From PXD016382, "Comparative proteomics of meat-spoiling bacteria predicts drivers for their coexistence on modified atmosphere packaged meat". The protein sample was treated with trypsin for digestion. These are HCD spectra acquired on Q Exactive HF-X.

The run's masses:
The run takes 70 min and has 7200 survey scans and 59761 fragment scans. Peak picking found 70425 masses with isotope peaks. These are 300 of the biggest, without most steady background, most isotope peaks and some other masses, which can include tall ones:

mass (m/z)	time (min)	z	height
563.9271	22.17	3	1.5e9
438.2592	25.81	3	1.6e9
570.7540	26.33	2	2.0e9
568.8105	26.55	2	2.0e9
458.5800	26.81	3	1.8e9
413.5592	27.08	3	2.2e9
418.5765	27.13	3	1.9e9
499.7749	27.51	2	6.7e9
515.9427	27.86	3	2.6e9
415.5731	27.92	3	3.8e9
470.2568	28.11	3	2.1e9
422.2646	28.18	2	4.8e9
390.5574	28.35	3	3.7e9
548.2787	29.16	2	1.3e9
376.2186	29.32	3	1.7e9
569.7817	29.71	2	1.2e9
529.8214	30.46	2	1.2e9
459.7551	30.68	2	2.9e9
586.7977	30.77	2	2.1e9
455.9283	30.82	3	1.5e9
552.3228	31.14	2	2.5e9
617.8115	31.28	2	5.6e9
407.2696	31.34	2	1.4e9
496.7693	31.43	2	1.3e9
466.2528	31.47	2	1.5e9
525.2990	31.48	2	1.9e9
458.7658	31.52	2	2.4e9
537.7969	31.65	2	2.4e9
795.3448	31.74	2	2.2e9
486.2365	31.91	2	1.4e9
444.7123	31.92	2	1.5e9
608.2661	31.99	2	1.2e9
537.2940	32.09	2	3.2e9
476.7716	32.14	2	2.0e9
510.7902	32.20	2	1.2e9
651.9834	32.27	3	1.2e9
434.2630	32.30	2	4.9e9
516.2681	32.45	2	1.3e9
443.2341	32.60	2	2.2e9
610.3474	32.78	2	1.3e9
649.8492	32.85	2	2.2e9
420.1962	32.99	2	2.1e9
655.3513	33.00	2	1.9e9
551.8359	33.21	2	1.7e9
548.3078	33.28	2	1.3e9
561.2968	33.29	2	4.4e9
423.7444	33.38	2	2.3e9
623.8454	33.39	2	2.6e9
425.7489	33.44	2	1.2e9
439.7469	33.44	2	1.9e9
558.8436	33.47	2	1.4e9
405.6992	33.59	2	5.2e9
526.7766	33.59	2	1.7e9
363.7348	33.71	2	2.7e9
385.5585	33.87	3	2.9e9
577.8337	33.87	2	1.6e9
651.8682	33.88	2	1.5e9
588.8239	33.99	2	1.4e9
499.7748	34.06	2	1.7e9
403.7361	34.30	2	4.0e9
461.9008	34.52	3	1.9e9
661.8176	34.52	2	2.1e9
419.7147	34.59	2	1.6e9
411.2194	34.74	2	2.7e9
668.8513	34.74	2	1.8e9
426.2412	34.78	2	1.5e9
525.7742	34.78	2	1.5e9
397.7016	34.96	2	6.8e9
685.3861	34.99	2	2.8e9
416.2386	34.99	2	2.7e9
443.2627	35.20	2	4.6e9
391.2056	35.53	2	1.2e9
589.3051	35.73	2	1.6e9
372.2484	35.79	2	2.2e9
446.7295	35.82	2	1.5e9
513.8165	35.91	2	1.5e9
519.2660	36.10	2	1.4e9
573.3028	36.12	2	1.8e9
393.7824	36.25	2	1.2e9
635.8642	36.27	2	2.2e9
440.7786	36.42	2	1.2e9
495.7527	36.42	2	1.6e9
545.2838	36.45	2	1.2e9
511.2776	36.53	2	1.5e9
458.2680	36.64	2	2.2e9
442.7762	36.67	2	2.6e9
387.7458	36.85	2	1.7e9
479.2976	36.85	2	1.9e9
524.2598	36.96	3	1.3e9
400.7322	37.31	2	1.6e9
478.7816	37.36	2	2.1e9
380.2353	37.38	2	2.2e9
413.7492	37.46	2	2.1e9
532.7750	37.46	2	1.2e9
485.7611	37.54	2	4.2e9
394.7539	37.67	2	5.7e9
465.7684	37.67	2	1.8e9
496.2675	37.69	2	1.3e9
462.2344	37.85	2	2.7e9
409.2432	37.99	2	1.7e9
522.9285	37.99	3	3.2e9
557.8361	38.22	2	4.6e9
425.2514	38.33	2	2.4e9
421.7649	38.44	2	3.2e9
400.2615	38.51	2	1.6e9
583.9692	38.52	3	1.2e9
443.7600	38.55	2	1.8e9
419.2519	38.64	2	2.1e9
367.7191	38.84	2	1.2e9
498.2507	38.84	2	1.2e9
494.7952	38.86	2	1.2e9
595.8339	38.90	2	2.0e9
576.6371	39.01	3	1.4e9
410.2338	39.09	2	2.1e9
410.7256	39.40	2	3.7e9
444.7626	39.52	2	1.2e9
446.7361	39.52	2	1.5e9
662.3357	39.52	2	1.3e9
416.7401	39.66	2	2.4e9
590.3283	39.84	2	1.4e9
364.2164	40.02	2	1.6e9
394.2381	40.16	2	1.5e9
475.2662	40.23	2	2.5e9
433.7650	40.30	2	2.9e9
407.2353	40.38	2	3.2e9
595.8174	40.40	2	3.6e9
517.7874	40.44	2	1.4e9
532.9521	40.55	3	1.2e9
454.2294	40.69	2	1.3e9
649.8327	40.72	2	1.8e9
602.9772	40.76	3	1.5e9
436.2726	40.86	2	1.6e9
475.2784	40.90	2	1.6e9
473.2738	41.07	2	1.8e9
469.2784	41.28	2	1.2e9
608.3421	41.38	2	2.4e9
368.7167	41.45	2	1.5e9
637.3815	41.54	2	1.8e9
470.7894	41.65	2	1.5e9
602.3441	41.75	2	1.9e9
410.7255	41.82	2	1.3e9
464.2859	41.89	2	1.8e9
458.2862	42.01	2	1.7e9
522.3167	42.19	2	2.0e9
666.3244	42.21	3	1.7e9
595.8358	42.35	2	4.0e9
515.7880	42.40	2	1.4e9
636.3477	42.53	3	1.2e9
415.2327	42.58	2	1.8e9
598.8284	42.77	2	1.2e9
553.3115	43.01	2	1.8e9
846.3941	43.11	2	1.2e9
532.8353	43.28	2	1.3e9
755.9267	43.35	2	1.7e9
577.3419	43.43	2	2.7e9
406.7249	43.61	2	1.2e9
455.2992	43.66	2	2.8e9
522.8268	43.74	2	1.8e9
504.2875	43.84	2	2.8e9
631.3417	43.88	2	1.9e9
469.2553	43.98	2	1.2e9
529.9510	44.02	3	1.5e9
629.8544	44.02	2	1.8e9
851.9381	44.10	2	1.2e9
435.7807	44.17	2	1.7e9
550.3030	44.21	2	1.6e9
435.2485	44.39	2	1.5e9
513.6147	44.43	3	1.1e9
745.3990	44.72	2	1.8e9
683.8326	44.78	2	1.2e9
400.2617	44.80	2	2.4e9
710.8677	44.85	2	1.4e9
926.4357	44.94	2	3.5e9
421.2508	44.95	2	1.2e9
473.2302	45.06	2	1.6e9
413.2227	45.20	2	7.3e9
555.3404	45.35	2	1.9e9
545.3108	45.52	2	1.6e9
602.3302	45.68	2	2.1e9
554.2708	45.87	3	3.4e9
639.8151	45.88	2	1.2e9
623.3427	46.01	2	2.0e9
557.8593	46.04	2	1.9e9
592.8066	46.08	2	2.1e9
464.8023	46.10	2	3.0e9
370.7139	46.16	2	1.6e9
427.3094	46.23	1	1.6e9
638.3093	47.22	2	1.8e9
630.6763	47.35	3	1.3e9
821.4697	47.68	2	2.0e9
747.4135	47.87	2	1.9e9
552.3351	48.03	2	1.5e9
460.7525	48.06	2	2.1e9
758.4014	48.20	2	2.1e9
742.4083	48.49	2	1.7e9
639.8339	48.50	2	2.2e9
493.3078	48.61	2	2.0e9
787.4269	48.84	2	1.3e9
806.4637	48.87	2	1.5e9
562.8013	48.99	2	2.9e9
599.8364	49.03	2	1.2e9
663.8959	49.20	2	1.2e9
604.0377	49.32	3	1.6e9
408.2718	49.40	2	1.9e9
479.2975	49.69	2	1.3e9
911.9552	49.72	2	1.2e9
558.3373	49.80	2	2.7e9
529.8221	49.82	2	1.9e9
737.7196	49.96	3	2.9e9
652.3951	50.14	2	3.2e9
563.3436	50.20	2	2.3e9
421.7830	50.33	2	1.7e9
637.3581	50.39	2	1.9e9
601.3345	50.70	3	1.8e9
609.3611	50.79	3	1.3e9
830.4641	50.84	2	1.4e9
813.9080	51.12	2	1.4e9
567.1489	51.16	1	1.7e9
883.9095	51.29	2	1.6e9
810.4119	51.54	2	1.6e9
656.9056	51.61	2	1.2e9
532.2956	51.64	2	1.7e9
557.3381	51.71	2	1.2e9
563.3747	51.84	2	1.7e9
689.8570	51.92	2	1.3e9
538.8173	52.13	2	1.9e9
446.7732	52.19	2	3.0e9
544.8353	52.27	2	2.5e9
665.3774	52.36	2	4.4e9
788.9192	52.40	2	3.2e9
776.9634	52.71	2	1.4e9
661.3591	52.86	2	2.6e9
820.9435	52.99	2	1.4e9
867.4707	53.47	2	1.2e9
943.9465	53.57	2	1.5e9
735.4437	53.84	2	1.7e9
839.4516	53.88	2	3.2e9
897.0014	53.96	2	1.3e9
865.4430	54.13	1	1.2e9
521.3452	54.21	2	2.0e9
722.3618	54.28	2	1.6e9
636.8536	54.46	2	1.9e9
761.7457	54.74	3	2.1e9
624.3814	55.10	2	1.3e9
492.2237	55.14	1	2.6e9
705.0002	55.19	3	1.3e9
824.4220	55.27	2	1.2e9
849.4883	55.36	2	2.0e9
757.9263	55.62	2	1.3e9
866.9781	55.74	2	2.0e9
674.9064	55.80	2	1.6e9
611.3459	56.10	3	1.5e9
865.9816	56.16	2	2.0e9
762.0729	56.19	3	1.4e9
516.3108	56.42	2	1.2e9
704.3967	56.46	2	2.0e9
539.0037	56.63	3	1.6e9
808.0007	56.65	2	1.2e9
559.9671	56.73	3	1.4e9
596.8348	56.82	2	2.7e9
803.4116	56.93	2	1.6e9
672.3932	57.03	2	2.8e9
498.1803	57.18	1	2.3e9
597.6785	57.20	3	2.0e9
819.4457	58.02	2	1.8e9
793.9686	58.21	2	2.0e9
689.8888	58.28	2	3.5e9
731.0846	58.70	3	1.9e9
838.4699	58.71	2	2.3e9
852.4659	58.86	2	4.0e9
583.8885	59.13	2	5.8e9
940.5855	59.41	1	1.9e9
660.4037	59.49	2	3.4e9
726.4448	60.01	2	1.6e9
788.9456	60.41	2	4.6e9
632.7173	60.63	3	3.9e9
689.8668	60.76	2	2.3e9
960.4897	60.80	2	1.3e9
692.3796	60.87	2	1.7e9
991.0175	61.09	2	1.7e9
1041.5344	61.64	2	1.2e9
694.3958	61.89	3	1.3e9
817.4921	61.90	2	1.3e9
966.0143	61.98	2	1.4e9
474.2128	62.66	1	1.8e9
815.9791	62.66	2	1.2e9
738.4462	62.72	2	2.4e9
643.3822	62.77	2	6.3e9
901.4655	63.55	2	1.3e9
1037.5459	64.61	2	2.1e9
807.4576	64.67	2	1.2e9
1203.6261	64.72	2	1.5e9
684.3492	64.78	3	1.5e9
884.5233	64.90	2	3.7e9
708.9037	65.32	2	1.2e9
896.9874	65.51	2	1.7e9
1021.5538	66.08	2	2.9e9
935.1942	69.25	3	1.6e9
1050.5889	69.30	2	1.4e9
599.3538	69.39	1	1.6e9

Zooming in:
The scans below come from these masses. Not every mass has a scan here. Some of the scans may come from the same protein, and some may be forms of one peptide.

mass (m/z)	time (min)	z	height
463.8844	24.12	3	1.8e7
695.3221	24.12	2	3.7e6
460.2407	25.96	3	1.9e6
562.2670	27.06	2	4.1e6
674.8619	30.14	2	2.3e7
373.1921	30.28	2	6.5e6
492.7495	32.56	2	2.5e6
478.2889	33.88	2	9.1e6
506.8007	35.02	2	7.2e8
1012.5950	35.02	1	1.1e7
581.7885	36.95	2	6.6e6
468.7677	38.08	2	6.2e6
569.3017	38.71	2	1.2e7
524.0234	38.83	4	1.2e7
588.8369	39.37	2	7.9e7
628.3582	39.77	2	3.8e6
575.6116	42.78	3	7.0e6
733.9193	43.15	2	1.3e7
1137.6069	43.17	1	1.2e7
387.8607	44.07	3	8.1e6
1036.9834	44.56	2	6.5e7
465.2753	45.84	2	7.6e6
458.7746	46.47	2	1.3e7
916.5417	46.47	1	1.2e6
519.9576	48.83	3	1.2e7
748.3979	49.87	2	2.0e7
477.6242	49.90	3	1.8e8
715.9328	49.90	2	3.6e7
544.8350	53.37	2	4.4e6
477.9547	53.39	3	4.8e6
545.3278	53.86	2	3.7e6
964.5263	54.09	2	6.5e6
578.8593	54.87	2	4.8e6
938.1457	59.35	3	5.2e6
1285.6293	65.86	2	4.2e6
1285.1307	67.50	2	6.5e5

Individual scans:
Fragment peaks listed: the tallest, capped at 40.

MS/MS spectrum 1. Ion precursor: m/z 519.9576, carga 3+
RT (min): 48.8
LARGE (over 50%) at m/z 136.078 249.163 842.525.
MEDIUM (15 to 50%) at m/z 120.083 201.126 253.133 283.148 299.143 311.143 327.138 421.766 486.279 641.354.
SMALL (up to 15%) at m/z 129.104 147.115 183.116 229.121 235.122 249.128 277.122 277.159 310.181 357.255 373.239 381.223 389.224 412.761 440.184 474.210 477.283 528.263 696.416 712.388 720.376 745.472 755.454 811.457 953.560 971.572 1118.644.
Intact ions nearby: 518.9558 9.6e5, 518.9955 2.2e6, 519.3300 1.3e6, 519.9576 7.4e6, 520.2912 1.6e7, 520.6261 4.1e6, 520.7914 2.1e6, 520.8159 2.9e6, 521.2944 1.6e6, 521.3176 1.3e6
Peptide candidates:
#1 IYYFEPPYKPLK	99%
Source protein: Stage 0 sporulation protein (CNY62_06090, A0A1D2JYR3)
Peak assignments: 120.08 (imm(F)), 129.10 (y_1-H2O), 136.08 (imm(Y)), 147.12 (y_1), 249.13 (internal FE-CO), 249.16 (a_2), 277.12 (internal FE), 277.16 (b_2), 283.15 (internal YF-CO), 299.14 (internal YY-CO), 311.14 (internal YF), 327.14 (internal YY), 357.26 (y_3), 373.24 (y_6^2+), 389.22 (internal PYK), 421.77 (y_7^2+), 474.21 (internal YYF), 477.28 (y_8-H2O^2+), 486.28 (internal PPYK), 641.35 (y_10^2+), 696.42 (internal PPYKPL), 745.47 (y_6), 842.53 (y_7), 953.56 (y_8-H2O), 971.57 (y_8), 1118.64 (y_9)

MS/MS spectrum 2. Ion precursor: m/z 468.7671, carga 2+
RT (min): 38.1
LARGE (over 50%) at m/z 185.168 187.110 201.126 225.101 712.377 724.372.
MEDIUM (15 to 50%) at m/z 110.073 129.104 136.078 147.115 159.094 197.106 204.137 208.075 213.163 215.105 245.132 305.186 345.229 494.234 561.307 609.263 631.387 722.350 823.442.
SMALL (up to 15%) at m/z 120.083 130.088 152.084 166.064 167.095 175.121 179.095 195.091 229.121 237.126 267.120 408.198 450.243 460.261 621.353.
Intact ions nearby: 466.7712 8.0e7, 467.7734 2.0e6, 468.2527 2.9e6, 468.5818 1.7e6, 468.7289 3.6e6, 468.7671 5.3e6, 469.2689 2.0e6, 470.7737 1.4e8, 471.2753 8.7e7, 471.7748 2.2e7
Peptide candidates:
#1 IVYTDIGR	99%
Source protein: 1-(5-phosphoribosyl)-5-[(5-phosphoribosylamino)methylideneamino] imidazole-4-carboxamide isomerase (hisA, A0A1D2LYG2)
Peak assignments: 136.08 (imm(Y)), 175.12 (y_1), 185.17 (a_2), 213.16 (b_2), 345.23 (y_3), 460.26 (y_4), 561.31 (y_5), 724.37 (y_6), 823.44 (y_7)

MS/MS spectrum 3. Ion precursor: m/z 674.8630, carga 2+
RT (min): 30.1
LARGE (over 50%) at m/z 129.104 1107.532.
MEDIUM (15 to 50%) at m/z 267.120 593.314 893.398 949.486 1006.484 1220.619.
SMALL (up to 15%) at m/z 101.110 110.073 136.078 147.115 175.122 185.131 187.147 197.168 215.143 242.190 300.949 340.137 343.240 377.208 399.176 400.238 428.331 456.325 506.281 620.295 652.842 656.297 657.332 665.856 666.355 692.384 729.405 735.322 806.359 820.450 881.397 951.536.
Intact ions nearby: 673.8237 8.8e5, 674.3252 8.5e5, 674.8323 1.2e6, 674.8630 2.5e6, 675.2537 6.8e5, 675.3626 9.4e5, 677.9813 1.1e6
Peptide candidates:
#1 KITLSADNETEK	99%
Source protein: DNA polymerase III PolC-type (polC, A0A1D2JQL0)
Peak assignments: 101.11 (a_1), 129.10 (y_1-H2O), 147.12 (y_1), 242.19 (b_2), 343.24 (b_3), 377.21 (y_3), 428.33 (a_4), 456.33 (b_4), 620.30 (y_5), 665.86 (precursor-H2O^2+), 666.36 (precursor-H2O^2+ isotope), 735.32 (y_6), 806.36 (y_7), 893.40 (y_8), 1006.48 (y_9), 1107.53 (y_10), 1220.62 (y_11)

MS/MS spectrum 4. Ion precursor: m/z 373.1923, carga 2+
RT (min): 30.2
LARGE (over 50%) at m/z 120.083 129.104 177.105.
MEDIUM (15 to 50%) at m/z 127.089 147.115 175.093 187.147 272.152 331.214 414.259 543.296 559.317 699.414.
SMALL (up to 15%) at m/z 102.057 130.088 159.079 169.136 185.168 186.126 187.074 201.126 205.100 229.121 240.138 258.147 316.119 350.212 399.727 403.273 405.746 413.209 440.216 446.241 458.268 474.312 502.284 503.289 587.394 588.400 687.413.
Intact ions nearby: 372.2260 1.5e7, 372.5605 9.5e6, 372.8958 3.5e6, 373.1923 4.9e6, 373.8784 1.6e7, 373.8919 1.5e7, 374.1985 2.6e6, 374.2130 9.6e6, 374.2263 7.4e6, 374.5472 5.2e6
Peptide candidates:
#1 AMPDVGR	50%
#2 none of these	50%
Source protein: Stage 0 sporulation protein (CNY62_06090, A0A1D2JYR3), if the peptide is right
Peak assignments: 175.09 (a_2), 272.15 (y_5^2+), 331.21 (y_3), 446.24 (y_4), 543.30 (y_5)

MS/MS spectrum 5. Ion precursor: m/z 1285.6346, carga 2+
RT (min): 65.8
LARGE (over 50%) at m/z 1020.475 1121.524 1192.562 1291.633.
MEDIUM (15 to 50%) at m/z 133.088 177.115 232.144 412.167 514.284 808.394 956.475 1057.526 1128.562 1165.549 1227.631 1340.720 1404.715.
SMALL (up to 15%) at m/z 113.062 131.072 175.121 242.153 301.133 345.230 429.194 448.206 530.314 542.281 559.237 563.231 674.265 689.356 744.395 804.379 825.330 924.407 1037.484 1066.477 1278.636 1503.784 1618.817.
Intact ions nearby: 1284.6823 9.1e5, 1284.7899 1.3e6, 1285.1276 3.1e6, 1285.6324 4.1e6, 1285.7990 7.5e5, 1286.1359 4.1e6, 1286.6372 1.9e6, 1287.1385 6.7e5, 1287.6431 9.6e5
Peptide candidates:
#1 IQGGWFDFDVIVATPDMM[+15.9949]GQIGR with an M+1 precursor	55%
#2 IQGGWFDFDVIVATPDM[+15.9949]MGQIGR with an M+1 precursor	45%
The doubt is over which residue is modified.
Source protein: Large ribosomal subunit protein uL1 (rplA, A0A1D2KCY2)
Peak assignments (best match): 175.12 (y_1), 232.14 (y_2), 242.15 (b_2), 301.13 (internal GGW), 345.23 (y_3), 429.19 (internal QGGW), 448.21 (internal GGWF), 514.28 (a_5), 530.31 (y_5), 542.28 (b_5), 689.36 (b_6), 744.40 (y_7-CH4SO), 804.38 (b_7), 808.39 (y_7), 956.48 (y_9-CH4SO), 1020.48 (y_9), 1057.53 (y_10-CH4SO), 1066.48 (b_9), 1121.52 (y_10), 1128.56 (y_11-CH4SO), 1165.55 (b_10), 1192.56 (y_11), 1227.63 (y_12-CH4SO), 1278.64 (b_11), 1291.63 (y_12), 1340.72 (y_13-CH4SO), 1404.72 (y_13), 1503.78 (y_14), 1618.82 (y_15)

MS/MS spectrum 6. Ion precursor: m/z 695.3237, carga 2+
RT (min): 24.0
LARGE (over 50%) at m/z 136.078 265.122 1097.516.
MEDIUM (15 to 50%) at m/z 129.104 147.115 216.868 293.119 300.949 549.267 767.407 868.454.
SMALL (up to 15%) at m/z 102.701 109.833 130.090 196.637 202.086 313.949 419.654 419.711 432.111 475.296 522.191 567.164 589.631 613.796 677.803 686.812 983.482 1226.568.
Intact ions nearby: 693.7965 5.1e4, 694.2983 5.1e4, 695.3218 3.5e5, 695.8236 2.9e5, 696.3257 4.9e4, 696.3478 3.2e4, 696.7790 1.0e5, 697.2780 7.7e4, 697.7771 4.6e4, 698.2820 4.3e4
Peptide candidates:
#1 YENDTYEEAKK	99%
Source protein: Stage 0 sporulation protein (CNY62_06090, A0A1D2JYR3)
Peak assignments: 129.10 (y_1-H2O), 130.09 (y_1-NH3), 136.08 (imm(Y)), 147.12 (y_1), 265.12 (a_2), 293.12 (b_2), 475.30 (y_4), 522.19 (b_4), 549.27 (y_9^2+), 613.80 (y_10^2+), 686.81 (precursor-NH3^2+), 767.41 (y_6), 868.45 (y_7), 983.48 (y_8), 1097.52 (y_9), 1226.57 (y_10)

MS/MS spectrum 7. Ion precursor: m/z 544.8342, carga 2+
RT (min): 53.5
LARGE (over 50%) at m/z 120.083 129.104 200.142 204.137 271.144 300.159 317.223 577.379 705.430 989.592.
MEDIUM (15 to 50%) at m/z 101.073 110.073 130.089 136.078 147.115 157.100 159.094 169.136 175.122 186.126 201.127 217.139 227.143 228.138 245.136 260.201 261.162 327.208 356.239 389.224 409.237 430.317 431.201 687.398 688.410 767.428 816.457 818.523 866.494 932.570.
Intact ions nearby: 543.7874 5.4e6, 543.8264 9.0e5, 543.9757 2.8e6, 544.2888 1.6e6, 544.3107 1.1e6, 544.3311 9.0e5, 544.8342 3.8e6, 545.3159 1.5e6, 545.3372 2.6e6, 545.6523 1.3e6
Peptide candidates:
#1 VGNLQFIIGK	99%
Source protein: Large ribosomal subunit protein uL1 (rplA, A0A1D2KCY2)
Peak assignments: 101.07 (imm(Q)), 120.08 (imm(F)), 129.10 (a_2), 130.09 (y_1-NH3), 147.12 (y_1), 157.10 (b_2), 186.13 (y_2-H2O), 200.14 (internal NL-CO), 204.14 (y_2), 228.14 (internal NL), 261.16 (internal FI), 271.14 (b_3), 317.22 (y_3), 389.22 (internal LQF), 577.38 (y_5), 688.41 (y_6-NH3), 818.52 (y_7), 932.57 (y_8), 989.59 (y_9)

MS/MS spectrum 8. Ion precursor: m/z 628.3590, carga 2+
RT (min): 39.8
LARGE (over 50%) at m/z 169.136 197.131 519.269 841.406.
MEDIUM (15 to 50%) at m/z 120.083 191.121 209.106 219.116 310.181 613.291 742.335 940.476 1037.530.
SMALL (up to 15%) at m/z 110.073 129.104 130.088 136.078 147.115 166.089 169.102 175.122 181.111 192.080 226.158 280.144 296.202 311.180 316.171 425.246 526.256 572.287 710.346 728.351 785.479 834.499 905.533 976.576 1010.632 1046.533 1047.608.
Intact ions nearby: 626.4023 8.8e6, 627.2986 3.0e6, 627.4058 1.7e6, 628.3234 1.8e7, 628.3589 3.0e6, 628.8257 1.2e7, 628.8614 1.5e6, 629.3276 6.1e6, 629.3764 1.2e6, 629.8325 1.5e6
Peptide candidates:
#1 AHAAAYVLNAVR	90%
Source protein: DNA polymerase III PolC-type (polC, A0A1D2JQL0)
Peak assignments: 110.07 (imm(H)), 136.08 (imm(Y)), 175.12 (y_1), 181.11 (a_2), 209.11 (b_2), 280.14 (b_3), 834.50 (y_7), 905.53 (y_8), 976.58 (y_9), 1047.61 (y_10)
Looks chimeric with: FAPVVESSEYK, 2+, precursor 628.33. Ions: 147.12 (y_1), 219.12 (b_2), 310.18 (y_2), 316.17 (b_3), 526.26 (y_4), 613.29 (y_5), 742.34 (y_6), 841.41 (y_7), 940.48 (y_8), 1037.53 (y_9)

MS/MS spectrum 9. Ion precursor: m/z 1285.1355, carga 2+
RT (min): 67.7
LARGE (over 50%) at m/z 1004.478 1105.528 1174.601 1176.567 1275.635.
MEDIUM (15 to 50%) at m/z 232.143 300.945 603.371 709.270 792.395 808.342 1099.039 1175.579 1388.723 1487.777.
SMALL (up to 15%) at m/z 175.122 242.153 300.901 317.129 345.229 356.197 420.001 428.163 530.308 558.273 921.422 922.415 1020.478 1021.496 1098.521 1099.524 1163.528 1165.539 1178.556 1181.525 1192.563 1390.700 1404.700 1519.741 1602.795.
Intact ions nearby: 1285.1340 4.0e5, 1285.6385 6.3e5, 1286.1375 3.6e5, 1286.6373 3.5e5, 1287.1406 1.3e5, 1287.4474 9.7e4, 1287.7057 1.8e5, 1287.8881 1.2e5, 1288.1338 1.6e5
Peptide candidates:
#1 IQGGW[+15.9949]FDFDVIVATPDMMGQIGR	99%
Source protein: Large ribosomal subunit protein uL1 (rplA, A0A1D2KCY2)
Peak assignments: 175.12 (y_1), 232.14 (y_2), 242.15 (b_2), 317.13 (internal GGW[+15.9949]), 345.23 (y_3), 356.20 (b_4), 530.31 (y_5), 558.27 (b_5), 792.40 (y_7), 1004.48 (y_9), 1098.52 (y_19-H2O^2+), 1105.53 (y_10), 1163.53 (b_10-H2O), 1176.57 (y_11), 1275.64 (y_12), 1388.72 (y_13), 1487.78 (y_14)

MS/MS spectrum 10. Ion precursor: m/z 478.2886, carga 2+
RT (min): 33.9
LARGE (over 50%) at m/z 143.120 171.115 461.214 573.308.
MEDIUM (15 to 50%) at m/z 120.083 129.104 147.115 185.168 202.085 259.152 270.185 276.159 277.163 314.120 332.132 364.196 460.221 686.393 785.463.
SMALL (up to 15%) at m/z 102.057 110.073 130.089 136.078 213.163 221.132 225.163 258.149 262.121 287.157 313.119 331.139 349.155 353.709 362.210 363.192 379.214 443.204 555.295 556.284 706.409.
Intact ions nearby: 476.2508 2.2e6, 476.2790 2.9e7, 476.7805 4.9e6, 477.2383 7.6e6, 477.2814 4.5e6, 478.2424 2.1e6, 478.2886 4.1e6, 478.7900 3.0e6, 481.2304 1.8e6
Peptide candidates:
#1 AVVLPNGTGK	99%
Source protein: Large ribosomal subunit protein uL1 (rplA, A0A1D2KCY2)
Peak assignments: 129.10 (y_1-H2O), 130.09 (y_1-NH3), 143.12 (a_2), 147.12 (y_1), 171.12 (b_2), 185.17 (internal VL-CO), 213.16 (internal VL), 270.19 (b_3), 287.16 (y_6^2+), 362.21 (y_4), 555.30 (y_6-H2O), 556.28 (y_6-NH3), 573.31 (y_6), 686.39 (y_7), 785.46 (y_8)

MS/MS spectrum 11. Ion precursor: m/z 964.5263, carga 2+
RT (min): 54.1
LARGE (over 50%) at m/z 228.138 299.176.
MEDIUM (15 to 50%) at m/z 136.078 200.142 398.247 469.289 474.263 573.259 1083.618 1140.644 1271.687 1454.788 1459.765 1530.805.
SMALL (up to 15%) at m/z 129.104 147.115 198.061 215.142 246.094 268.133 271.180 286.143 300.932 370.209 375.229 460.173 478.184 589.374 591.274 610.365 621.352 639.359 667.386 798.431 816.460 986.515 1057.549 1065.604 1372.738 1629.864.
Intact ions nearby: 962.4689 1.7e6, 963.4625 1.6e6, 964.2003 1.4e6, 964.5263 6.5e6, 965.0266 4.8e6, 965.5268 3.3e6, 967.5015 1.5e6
Peptide candidates:
#1 NLAVASTMGPGLKVDPSTLG	99%
Source protein: Large ribosomal subunit protein uL1 (rplA, A0A1D2KCY2)
Peak assignments: 200.14 (a_2), 215.14 (internal TL), 228.14 (b_2), 268.13 (internal PST-H2O), 271.18 (a_3), 286.14 (internal PST), 299.18 (b_3), 398.25 (b_4), 469.29 (b_5), 474.26 (y_5), 610.37 (internal PGLKVD), 639.36 (b_7-H2O), 816.46 (y_8), 1065.60 (y_11-H2O), 1083.62 (y_11), 1140.64 (y_12), 1271.69 (y_13), 1372.74 (y_14), 1454.79 (b_15), 1459.77 (y_15), 1530.81 (y_16), 1629.86 (y_17)

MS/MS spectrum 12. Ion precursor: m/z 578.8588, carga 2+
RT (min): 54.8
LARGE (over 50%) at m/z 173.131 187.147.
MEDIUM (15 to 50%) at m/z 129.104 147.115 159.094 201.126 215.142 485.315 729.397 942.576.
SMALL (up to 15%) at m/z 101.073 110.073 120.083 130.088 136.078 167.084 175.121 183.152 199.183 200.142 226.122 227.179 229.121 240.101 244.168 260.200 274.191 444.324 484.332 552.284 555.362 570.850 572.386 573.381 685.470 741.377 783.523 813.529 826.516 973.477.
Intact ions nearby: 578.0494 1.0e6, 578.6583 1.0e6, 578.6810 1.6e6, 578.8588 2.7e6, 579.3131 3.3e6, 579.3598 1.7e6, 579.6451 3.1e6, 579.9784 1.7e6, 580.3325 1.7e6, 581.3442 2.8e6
Peptide candidates:
#1 TIEQIQALLK	99%
Source protein: 1-(5-phosphoribosyl)-5-[(5-phosphoribosylamino)methylideneamino] imidazole-4-carboxamide isomerase (hisA, A0A1D2LYG2)
Peak assignments: 101.07 (imm(Q)), 129.10 (y_1-H2O), 130.09 (y_1-NH3), 147.12 (y_1), 187.15 (a_2), 215.14 (b_2), 260.20 (y_2), 444.32 (y_4), 555.36 (y_5-NH3), 572.39 (y_5), 685.47 (y_6), 813.53 (y_7), 942.58 (y_8)

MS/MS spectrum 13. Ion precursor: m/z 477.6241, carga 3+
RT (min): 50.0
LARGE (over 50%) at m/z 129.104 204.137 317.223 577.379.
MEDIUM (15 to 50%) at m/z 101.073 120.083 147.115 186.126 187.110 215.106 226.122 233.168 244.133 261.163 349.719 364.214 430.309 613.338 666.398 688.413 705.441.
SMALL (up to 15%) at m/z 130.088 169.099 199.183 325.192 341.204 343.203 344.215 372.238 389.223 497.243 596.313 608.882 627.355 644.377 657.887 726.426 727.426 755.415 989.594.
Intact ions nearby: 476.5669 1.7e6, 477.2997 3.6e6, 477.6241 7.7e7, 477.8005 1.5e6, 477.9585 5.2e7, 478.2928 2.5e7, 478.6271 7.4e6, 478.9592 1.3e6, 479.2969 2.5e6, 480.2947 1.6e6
Against scan 7, the neutral mass is about 342.20 Da heavier. Recurring here: that scan's y_1, y_2, y_3, y_5 and y_9. Moved by the same mass: scan 7's b_3 to 613.34 (b_6 here).
Peptide candidates:
#1 VDKVGNLQFIIGK	99%
Source protein: Large ribosomal subunit protein uL1 (rplA, A0A1D2KCY2)
Peak assignments: 101.07 (imm(Q)), 120.08 (imm(F)), 129.10 (y_1-H2O), 130.09 (y_1-NH3), 147.12 (y_1), 186.13 (y_2-H2O), 187.11 (a_2), 204.14 (y_2), 215.11 (b_2), 233.17 (internal FI-CO), 244.13 (internal DK), 261.16 (internal FI), 317.22 (y_3), 325.19 (b_3-H2O), 343.20 (b_3), 389.22 (internal LQF), 430.31 (y_4), 577.38 (y_5), 596.31 (b_6-NH3), 608.88 (y_11^2+), 613.34 (b_6), 657.89 (y_12-NH3^2+), 666.40 (y_12^2+), 688.41 (y_6-NH3), 705.44 (y_6), 726.43 (b_7), 989.59 (y_9)

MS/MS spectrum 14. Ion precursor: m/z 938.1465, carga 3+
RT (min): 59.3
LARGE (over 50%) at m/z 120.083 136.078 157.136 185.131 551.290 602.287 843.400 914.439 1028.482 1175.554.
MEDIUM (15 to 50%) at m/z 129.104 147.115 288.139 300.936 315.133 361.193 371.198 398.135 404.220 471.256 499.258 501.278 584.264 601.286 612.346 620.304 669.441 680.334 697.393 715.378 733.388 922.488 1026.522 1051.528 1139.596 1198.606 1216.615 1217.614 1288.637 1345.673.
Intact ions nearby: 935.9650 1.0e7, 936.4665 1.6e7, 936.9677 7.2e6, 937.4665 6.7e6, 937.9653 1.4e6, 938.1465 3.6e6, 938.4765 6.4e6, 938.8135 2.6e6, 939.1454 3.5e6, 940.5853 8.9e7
Peptide candidates:
#1 LAADQITDYKEYLLFNAYEFQEK	99%
Source protein: Uncharacterized protein (BTBSAS_10177, A0A1D2LF27)
Peak assignments: 120.08 (imm(F)), 129.10 (y_1-H2O), 136.08 (imm(Y)), 147.12 (y_1), 157.14 (a_2), 185.13 (b_2), 315.13 (internal ADQ), 371.20 (b_4), 404.22 (y_3), 499.26 (b_5), 551.29 (y_4), 612.35 (b_6), 680.33 (y_5), 843.40 (y_6), 914.44 (y_7), 1028.48 (y_8), 1175.55 (y_9), 1288.64 (y_10)

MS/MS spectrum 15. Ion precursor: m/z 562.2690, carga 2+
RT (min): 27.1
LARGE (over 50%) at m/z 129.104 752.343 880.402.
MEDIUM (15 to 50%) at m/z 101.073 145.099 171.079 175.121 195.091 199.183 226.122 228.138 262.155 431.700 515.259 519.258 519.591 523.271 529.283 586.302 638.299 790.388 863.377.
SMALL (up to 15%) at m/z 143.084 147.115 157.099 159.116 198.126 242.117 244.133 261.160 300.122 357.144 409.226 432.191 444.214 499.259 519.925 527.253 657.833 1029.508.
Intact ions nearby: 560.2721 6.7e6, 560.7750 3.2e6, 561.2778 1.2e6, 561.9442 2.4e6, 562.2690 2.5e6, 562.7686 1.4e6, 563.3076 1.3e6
Peptide candidates:
#1 GSVQNDNFSR	99%
Source protein: DNA polymerase III PolC-type (polC, A0A1D2JQL0)
Peak assignments: 101.07 (imm(Q)), 175.12 (y_1), 226.12 (b_3-H2O), 228.14 (internal VQ), 244.13 (b_3), 262.16 (y_2), 409.23 (y_3), 431.70 (y_7-H2O^2+), 432.19 (y_7-NH3^2+), 523.27 (y_4), 638.30 (y_5), 752.34 (y_6), 863.38 (y_7-NH3), 880.40 (y_7)

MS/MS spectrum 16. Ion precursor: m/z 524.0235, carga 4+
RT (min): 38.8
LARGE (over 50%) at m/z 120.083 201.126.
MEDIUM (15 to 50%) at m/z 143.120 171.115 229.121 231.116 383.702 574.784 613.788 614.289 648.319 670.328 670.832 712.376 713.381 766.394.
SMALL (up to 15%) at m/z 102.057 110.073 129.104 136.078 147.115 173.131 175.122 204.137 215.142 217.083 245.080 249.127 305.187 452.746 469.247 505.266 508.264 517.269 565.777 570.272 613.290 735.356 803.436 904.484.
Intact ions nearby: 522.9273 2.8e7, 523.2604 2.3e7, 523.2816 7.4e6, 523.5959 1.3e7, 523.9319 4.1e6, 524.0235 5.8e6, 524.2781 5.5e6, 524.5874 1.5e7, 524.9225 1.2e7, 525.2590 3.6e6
Peptide candidates:
#1 AVAITDHSVAQSFPDAHAAGK	60%
#2 none of these	40%
Source protein: DNA polymerase III PolC-type (polC, A0A1D2JQL0), if the peptide is right
Peak assignments: 110.07 (imm(H)), 120.08 (imm(F)), 129.10 (y_1-H2O), 143.12 (a_2), 147.12 (y_1), 171.12 (b_2), 204.14 (y_2), 383.70 (y_8^2+), 508.26 (y_15^3+), 766.39 (y_8)

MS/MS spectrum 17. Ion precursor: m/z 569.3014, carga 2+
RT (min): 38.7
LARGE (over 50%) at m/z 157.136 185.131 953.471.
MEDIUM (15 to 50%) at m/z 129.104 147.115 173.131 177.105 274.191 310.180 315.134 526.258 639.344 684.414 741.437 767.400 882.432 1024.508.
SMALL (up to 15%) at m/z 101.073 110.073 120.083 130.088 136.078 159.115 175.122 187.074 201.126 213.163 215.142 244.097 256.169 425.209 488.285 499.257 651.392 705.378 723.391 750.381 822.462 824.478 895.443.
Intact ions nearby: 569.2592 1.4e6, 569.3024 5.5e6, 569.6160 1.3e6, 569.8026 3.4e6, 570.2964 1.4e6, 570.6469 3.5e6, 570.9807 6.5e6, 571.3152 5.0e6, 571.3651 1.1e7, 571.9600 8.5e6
Against scan 14, this peptide measures about 1674.83 Da lighter. The peaks in common include scan 14's b_2, b_5 and y_1.
Peptide candidates:
#1 LAADQITDYK	99%
Source protein: Uncharacterized protein (BTBSAS_10177, A0A1D2LF27)
Peak assignments: 101.07 (imm(Q)), 129.10 (y_1-H2O), 130.09 (y_1-NH3), 136.08 (imm(Y)), 147.12 (y_1), 157.14 (a_2), 185.13 (b_2), 187.07 (internal AD), 215.14 (internal IT), 244.10 (internal DQ), 256.17 (b_3), 310.18 (y_2), 315.13 (internal ADQ), 425.21 (y_3), 499.26 (b_5), 526.26 (y_4), 639.34 (y_5), 750.38 (y_6-NH3), 767.40 (y_6), 882.43 (y_7), 953.47 (y_8), 1024.51 (y_9)

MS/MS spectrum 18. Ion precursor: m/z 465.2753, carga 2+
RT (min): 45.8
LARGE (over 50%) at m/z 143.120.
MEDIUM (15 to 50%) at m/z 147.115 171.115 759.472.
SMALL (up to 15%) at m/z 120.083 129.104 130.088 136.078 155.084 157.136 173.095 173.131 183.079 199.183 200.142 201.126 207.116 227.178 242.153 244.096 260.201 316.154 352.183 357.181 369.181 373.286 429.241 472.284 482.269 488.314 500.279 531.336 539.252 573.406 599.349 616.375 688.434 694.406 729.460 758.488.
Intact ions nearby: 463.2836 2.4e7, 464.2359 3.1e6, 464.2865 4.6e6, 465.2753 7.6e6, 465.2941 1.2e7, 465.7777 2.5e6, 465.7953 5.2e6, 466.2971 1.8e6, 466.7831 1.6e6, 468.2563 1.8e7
Peptide candidates:
#1 EALQDIIK	99%
Source protein: DNA polymerase III PolC-type (polC, A0A1D2JQL0)
Peak assignments: 129.10 (y_1-H2O), 130.09 (y_1-NH3), 147.12 (y_1), 173.10 (a_2), 183.08 (b_2-H2O), 260.20 (y_2), 357.18 (internal LQD), 373.29 (y_3), 488.31 (y_4), 539.25 (b_5-H2O), 599.35 (y_5-NH3), 616.38 (y_5), 729.46 (y_6)

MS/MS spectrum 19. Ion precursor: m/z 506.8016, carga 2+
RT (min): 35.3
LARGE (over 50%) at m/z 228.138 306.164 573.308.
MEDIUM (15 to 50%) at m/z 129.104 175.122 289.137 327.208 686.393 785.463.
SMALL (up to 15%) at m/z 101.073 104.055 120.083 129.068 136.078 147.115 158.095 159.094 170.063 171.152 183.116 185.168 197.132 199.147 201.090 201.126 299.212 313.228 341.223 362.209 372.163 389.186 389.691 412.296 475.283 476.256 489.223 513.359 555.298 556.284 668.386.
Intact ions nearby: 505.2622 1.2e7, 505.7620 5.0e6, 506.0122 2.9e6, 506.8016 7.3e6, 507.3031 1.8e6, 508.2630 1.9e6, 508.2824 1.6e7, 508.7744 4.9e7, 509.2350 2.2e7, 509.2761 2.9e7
Relative to scan 10, this peptide measures about 57.03 Da heavier. The peaks in common include that scan's y_1, y_4, y_6, y_7 and y_8. Moved by the same mass: that scan's b_2 to 228.14 (b_3 here), b_3 to 327.21 (b_4 here).
Peptide candidates:
#1 GAVVLPNGTGK	99%
Source protein: Large ribosomal subunit protein uL1 (rplA, A0A1D2KCY2)
Peak assignments: 101.07 (a_2), 129.07 (b_2), 129.10 (y_1-H2O), 147.12 (y_1), 171.15 (internal VV-CO), 199.15 (internal VV), 228.14 (b_3), 299.21 (a_4), 327.21 (b_4), 362.21 (y_4), 476.26 (y_5), 555.30 (y_6-H2O), 556.28 (y_6-NH3), 573.31 (y_6), 668.39 (y_7-H2O), 686.39 (y_7), 785.46 (y_8)

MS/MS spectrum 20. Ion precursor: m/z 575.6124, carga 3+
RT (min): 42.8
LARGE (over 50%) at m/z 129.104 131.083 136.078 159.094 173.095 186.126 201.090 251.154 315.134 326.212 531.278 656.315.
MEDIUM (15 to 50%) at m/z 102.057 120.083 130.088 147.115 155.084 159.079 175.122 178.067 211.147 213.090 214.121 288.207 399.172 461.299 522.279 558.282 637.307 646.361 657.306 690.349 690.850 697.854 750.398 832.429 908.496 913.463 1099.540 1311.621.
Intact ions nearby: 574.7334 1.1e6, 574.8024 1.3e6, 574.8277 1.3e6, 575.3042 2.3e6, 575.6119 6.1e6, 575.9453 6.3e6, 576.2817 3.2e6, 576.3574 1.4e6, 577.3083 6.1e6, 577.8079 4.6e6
Peptide candidates:
#1 AENVPDWYIDSC[+57.0215]KK	99%
Source protein: DNA polymerase III PolC-type (polC, A0A1D2JQL0)
Peak assignments: 102.06 (imm(E)), 129.10 (y_1-H2O), 130.09 (y_1-NH3), 136.08 (imm(Y)), 147.12 (y_1), 159.09 (imm(W)), 173.10 (a_2), 186.13 (internal NV-CO), 201.09 (b_2), 213.09 (internal PD), 214.12 (internal NV), 315.13 (b_3), 399.17 (internal PDW), 522.28 (y_4), 637.31 (y_5), 656.32 (y_10^2+), 750.40 (y_6), 913.46 (y_7), 1099.54 (y_8), 1311.62 (y_10)

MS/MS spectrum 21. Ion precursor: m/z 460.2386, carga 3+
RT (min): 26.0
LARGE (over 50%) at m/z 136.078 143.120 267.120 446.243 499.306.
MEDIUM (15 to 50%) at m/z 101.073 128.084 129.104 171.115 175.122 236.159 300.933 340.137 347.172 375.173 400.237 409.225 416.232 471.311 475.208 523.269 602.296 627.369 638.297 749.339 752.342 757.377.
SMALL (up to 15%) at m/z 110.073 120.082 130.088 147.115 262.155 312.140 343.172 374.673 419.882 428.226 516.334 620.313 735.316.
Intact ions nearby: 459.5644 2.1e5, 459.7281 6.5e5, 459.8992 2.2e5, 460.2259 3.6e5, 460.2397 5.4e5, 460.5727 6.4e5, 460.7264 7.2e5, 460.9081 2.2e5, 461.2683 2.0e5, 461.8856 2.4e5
Against scan 15, the neutral mass is about 255.17 Da heavier. Shared peaks include that scan's y_1, y_2, y_3, y_4, y_5 and y_6. Moved by the same mass: scan 15's b_3 to 499.31 (b_5 here).
Peptide candidates:
#1 VRGSVQNDNFSR	99%
Source protein: DNA polymerase III PolC-type (polC, A0A1D2JQL0)
Peak assignments: 101.07 (imm(Q)), 120.08 (imm(F)), 175.12 (y_1), 262.16 (y_2), 400.24 (b_4), 409.23 (y_3), 471.31 (a_5), 499.31 (b_5), 523.27 (y_4), 627.37 (b_6), 638.30 (y_5), 735.32 (y_6-NH3), 752.34 (y_6)

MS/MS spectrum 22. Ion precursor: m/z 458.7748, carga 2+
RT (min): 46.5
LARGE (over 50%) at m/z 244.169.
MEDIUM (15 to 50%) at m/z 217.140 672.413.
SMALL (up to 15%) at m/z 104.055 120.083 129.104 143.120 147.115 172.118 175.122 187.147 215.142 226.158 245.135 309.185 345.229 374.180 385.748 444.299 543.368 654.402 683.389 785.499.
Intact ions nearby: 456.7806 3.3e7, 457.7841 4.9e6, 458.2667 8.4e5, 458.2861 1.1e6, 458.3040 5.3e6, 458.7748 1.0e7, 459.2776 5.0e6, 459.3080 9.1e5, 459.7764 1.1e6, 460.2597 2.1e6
Peptide candidates:
#1 MIEVVGIR	99%
Source protein: Stage 0 sporulation protein (CNY62_06090, A0A1D2JYR3)
Peak assignments: 104.06 (imm(M)), 175.12 (y_1), 217.14 (a_2), 245.14 (b_2), 345.23 (y_3), 374.18 (b_3), 444.30 (y_4), 543.37 (y_5), 654.40 (y_6-H2O), 672.41 (y_6), 785.50 (y_7)

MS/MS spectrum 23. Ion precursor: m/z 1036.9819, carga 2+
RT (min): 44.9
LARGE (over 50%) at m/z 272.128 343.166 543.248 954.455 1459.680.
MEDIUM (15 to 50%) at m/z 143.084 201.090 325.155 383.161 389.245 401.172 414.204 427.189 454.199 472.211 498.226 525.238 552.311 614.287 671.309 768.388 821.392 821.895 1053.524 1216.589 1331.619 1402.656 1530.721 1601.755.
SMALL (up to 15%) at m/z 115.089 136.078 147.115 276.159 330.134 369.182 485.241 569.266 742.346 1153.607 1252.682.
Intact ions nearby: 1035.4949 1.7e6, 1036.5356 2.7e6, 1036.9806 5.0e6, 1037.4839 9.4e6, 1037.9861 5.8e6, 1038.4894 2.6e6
Peptide candidates:
#1 AAEAEAAGADYVGESEYLEK	99%
Source protein: Large ribosomal subunit protein uL1 (rplA, A0A1D2KCY2)
Peak assignments: 115.09 (a_2), 136.08 (imm(Y)), 143.08 (b_2), 147.12 (y_1), 201.09 (internal AE), 272.13 (b_3), 276.16 (y_2), 325.16 (b_4-H2O), 330.13 (internal EAE), 343.17 (b_4), 389.25 (y_3), 401.17 (internal AEAE), 454.20 (b_5-H2O), 472.21 (b_5), 525.24 (b_6-H2O), 543.25 (b_6), 552.31 (y_4), 614.29 (b_7), 671.31 (b_8), 742.35 (b_9), 768.39 (y_6), 954.46 (y_8), 1053.52 (y_9), 1216.59 (y_10), 1331.62 (y_11), 1402.66 (y_12), 1459.68 (y_13), 1530.72 (y_14), 1601.76 (y_15)

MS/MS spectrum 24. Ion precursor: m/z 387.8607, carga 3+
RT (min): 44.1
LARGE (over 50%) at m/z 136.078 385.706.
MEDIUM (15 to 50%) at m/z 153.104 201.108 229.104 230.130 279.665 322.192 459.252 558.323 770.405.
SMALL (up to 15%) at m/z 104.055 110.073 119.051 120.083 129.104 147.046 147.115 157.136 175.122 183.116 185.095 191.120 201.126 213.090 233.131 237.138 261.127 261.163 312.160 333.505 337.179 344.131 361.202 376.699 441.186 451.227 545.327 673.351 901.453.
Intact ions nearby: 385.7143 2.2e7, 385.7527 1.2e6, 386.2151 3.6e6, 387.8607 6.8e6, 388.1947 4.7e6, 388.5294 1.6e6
Peptide candidates:
#1 YPMPDVHFR	99%
Source protein: DNA polymerase III PolC-type (polC, A0A1D2JQL0)
Peak assignments: 104.06 (imm(M)), 110.07 (imm(H)), 120.08 (imm(F)), 136.08 (imm(Y)), 175.12 (y_1), 185.10 (internal PD-CO), 201.11 (internal PM-CO), 213.09 (internal PD), 229.10 (internal PM), 230.13 (y_3^2+), 233.13 (a_2), 237.14 (internal VH), 261.13 (b_2), 279.67 (y_4^2+), 312.16 (internal PDV), 322.19 (y_2), 333.51 (y_8^3+), 337.18 (y_5^2+), 344.13 (internal MPD), 376.70 (y_6-H2O^2+), 385.71 (y_6^2+), 441.19 (internal PMPD), 451.23 (y_7^2+), 459.25 (y_3), 558.32 (y_4), 673.35 (y_5), 770.41 (y_6), 901.45 (y_7)

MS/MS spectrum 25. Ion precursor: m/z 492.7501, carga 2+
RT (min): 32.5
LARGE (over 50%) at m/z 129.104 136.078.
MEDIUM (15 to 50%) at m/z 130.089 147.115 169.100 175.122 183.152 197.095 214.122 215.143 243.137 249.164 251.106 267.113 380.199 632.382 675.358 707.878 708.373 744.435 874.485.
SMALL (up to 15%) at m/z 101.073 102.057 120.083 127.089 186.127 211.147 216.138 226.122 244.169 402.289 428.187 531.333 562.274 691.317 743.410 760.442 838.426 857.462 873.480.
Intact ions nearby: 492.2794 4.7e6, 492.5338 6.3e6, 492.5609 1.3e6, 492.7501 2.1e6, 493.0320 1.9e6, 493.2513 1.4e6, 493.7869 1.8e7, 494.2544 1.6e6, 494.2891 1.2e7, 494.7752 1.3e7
Peptide candidates:
#1 LYQGDFNK	25%
#2 none of these	75%
Source protein: 1-(5-phosphoribosyl)-5-[(5-phosphoribosylamino)methylideneamino] imidazole-4-carboxamide isomerase (hisA, A0A1D2LYG2), if the peptide is right
Peak assignments: 120.08 (imm(F)), 130.09 (y_1-NH3), 136.08 (imm(Y)), 147.12 (y_1), 249.16 (a_2), 691.32 (y_6-NH3)

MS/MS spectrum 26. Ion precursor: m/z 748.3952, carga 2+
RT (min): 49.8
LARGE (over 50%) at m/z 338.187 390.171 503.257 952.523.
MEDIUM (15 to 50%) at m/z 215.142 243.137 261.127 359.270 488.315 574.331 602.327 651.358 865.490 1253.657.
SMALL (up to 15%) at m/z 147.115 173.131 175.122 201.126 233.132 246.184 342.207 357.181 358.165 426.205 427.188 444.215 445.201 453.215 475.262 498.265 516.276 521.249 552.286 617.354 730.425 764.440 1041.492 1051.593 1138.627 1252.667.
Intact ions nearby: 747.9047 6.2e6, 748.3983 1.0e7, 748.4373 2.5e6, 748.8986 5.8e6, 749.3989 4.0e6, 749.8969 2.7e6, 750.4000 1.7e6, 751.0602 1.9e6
Peptide candidates:
#1 LDILGHDDPTMIR	90%
Source protein: DNA polymerase III PolC-type (polC, A0A1D2JQL0)
Peak assignments: 175.12 (y_1), 201.13 (a_2), 342.21 (b_3), 521.25 (y_9^2+), 617.35 (y_5), 1041.49 (y_9)

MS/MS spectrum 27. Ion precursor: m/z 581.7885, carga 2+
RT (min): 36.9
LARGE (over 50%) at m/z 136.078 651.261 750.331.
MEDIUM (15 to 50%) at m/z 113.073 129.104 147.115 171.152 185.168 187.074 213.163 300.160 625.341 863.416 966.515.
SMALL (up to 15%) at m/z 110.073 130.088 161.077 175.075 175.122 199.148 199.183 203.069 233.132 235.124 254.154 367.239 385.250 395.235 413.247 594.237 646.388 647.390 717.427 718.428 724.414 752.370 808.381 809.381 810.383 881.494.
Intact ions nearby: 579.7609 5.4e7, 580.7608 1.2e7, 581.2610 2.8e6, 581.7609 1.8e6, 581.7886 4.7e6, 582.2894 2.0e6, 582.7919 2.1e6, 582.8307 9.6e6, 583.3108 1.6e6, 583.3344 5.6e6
Peptide candidates:
#1 EGLIVGSGC[+57.0215]DR	99%
Source protein: DNA polymerase III PolC-type (polC, A0A1D2JQL0)
Peak assignments: 175.12 (y_1), 187.07 (b_2), 300.16 (b_3), 385.25 (a_4), 395.24 (b_4-H2O), 413.25 (b_4), 594.24 (y_5), 651.26 (y_6), 750.33 (y_7), 863.42 (y_8)

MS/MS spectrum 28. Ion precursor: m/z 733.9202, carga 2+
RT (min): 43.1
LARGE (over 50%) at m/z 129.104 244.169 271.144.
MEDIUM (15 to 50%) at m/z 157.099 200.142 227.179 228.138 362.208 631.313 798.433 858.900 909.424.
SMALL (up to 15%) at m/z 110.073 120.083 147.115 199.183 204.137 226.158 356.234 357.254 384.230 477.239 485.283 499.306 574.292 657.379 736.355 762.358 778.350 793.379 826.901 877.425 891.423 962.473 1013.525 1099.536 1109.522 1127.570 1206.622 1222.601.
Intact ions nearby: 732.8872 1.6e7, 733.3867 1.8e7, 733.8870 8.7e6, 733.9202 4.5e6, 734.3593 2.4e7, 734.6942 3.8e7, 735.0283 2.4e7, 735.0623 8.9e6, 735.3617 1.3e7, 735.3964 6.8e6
Peptide candidates:
#1 ILINSQGGANPLNR	90%
Source protein: DNA polymerase III PolC-type (polC, A0A1D2JQL0)
Peak assignments: 199.18 (a_2), 227.18 (b_2), 499.31 (y_4), 798.43 (y_8), 1013.53 (y_10), 1127.57 (y_11)

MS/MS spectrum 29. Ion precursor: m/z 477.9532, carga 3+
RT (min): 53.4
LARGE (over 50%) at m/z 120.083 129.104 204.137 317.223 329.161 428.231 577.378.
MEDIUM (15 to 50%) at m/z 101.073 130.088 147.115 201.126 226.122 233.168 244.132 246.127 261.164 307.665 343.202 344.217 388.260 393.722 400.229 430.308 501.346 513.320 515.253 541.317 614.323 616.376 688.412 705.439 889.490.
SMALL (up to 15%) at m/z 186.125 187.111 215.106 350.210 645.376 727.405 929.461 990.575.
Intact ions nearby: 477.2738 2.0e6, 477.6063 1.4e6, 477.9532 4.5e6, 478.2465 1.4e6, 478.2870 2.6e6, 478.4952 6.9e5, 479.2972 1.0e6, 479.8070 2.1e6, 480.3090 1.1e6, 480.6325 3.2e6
Relative to scan 13, the neutral mass is about 0.99 Da heavier. The peaks in common include that scan's b_2, b_3, y_1, y_2, y_3, y_4, y_5 and y_6. Shifted by that mass: that scan's b_6 to 614.32, b_7 to 727.41, y_9 to 990.58.
Peptide candidates:
#1 VDKVGN[+0.9840]LQFIIGK	98%
Source protein: Large ribosomal subunit protein uL1 (rplA, A0A1D2KCY2)
Peak assignments: 101.07 (imm(Q)), 120.08 (imm(F)), 129.10 (y_1-H2O), 130.09 (y_1-NH3), 147.12 (y_1), 186.13 (y_2-H2O), 187.11 (a_2), 204.14 (y_2), 215.11 (b_2), 233.17 (internal FI-CO), 244.13 (internal DK), 261.16 (internal FI), 307.67 (b_6^2+), 317.22 (y_3), 343.20 (b_3), 430.31 (y_4), 577.38 (y_5), 614.32 (b_6), 688.41 (y_6-NH3), 705.44 (y_6), 727.41 (b_7), 990.58 (y_9)

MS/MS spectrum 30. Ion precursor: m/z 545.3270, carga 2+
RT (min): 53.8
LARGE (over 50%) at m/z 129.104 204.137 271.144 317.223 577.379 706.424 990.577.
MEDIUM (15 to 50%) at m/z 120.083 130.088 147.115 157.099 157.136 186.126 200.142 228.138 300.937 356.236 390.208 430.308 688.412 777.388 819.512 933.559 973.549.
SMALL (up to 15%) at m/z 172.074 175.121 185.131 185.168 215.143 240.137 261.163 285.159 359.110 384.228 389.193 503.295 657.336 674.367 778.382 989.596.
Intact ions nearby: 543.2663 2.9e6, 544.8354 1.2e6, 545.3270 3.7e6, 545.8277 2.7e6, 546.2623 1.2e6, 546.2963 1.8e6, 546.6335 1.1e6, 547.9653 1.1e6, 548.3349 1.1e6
Compared with scan 7, the neutral mass is about 0.99 Da heavier. Recurring here: scan 7's b_2, b_3, y_1, y_2, y_3 and y_5. Shifted by that mass: scan 7's y_7 to 819.51, y_8 to 933.56, y_9 to 990.58.
Peptide candidates:
#1 VGNLQ[+0.9840]FIIGK	99%
Source protein: Large ribosomal subunit protein uL1 (rplA, A0A1D2KCY2)
Peak assignments: 120.08 (imm(F)), 129.10 (a_2), 130.09 (y_1-NH3), 147.12 (y_1), 157.10 (b_2), 172.07 (internal GN), 186.13 (y_2-H2O), 200.14 (internal NL-CO), 204.14 (y_2), 228.14 (internal NL), 261.16 (internal FI), 271.14 (b_3), 285.16 (internal GNL), 317.22 (y_3), 356.24 (a_4), 384.23 (b_4), 390.21 (internal LQ[+0.9840]F), 430.31 (y_4), 503.30 (internal LQ[+0.9840]FI), 577.38 (y_5), 706.42 (y_6), 819.51 (y_7), 933.56 (y_8), 973.55 (y_9-NH3), 990.58 (y_9)

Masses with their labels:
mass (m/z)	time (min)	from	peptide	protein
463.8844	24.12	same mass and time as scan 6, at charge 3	YENDTYEEAKK	Stage 0 sporulation protein (A0A1D2JYR3)
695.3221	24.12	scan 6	YENDTYEEAKK	Stage 0 sporulation protein (A0A1D2JYR3)
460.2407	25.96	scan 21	VRGSVQNDNFSR	polC
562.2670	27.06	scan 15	GSVQNDNFSR	polC
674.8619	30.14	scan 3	KITLSADNETEK	polC
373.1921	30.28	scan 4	AMPDVGR (only a guess)	Stage 0 sporulation protein (A0A1D2JYR3), if the peptide is right
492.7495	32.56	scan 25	LYQGDFNK (only a guess)	hisA, if the peptide is right
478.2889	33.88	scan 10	AVVLPNGTGK	rplA
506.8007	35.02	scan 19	GAVVLPNGTGK	rplA
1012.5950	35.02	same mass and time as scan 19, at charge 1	GAVVLPNGTGK	rplA
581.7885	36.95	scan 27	EGLIVGSGC[+57.0215]DR	polC
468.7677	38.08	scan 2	IVYTDIGR	hisA
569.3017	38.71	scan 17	LAADQITDYK	Uncharacterized protein (A0A1D2LF27)
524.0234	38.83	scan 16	AVAITDHSVAQSFPDAHAAGK (uncertain)	polC, if the peptide is right
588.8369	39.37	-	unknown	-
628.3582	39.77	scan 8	AHAAAYVLNAVR	polC
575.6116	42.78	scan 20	AENVPDWYIDSC[+57.0215]KK	polC
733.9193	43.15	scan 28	ILINSQGGANPLNR	polC
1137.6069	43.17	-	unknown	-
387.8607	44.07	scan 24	YPMPDVHFR	polC
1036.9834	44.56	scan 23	AAEAEAAGADYVGESEYLEK	rplA
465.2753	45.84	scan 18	EALQDIIK	polC
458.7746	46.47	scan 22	MIEVVGIR	Stage 0 sporulation protein (A0A1D2JYR3)
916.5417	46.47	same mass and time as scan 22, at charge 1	MIEVVGIR	Stage 0 sporulation protein (A0A1D2JYR3)
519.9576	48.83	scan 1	IYYFEPPYKPLK	Stage 0 sporulation protein (A0A1D2JYR3)
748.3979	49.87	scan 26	LDILGHDDPTMIR	polC
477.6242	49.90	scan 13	VDKVGNLQFIIGK	rplA
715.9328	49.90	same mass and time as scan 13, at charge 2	VDKVGNLQFIIGK	rplA
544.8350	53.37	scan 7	VGNLQFIIGK	rplA
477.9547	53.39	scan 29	VDKVGN[+0.9840]LQFIIGK	rplA
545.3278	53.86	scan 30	VGNLQ[+0.9840]FIIGK	rplA
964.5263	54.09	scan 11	NLAVASTMGPGLKVDPSTLG	rplA
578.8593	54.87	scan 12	TIEQIQALLK	hisA
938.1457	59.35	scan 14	LAADQITDYKEYLLFNAYEFQEK	Uncharacterized protein (A0A1D2LF27)
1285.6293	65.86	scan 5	IQGGWFDFDVIVATPDMM[+15.9949]GQIGR with an M+1 precursor (site uncertain)	rplA
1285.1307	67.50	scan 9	IQGGW[+15.9949]FDFDVIVATPDMMGQIGR	rplA

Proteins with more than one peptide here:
- Scans 1, 6 and 22: 3 peptides of Stage 0 sporulation protein (CNY62_06090, A0A1D2JYR3). These scans cover residues 1-8, 15-26 and 207-217 of its 271 residues. Scan 4 may belong here too.
- Scans 2 and 12: 2 peptides of 1-(5-phosphoribosyl)-5-[(5-phosphoribosylamino)methylideneamino] imidazole-4-carboxamide isomerase (hisA, A0A1D2LYG2). These scans cover residues 85-94 and 164-171 of its 241 residues. Scan 25 may belong here too.
- Scans 3, 8, 15, 18, 20, 21, 24, 26, 27 and 28: 10 peptides of DNA polymerase III PolC-type (polC, A0A1D2JQL0). These scans cover residues 127-138, 300-311, 657-667, 713-720, 752-774, 1092-1104, 1248-1261 and 1269-1280 of its 1439 residues. Scan 16 may belong here too.
- Scans 5, 7, 9, 10, 11, 13, 19, 23, 29 and 30: 7 peptides of Large ribosomal subunit protein uL1 (rplA, A0A1D2KCY2). These scans cover residues 61-71, 84-126, 165-177 and 211-230 of its 230 residues.
- Scans 14 and 17: 2 peptides of Uncharacterized protein (BTBSAS_10177, A0A1D2LF27). These scans cover residues 19-41 of its 129 residues.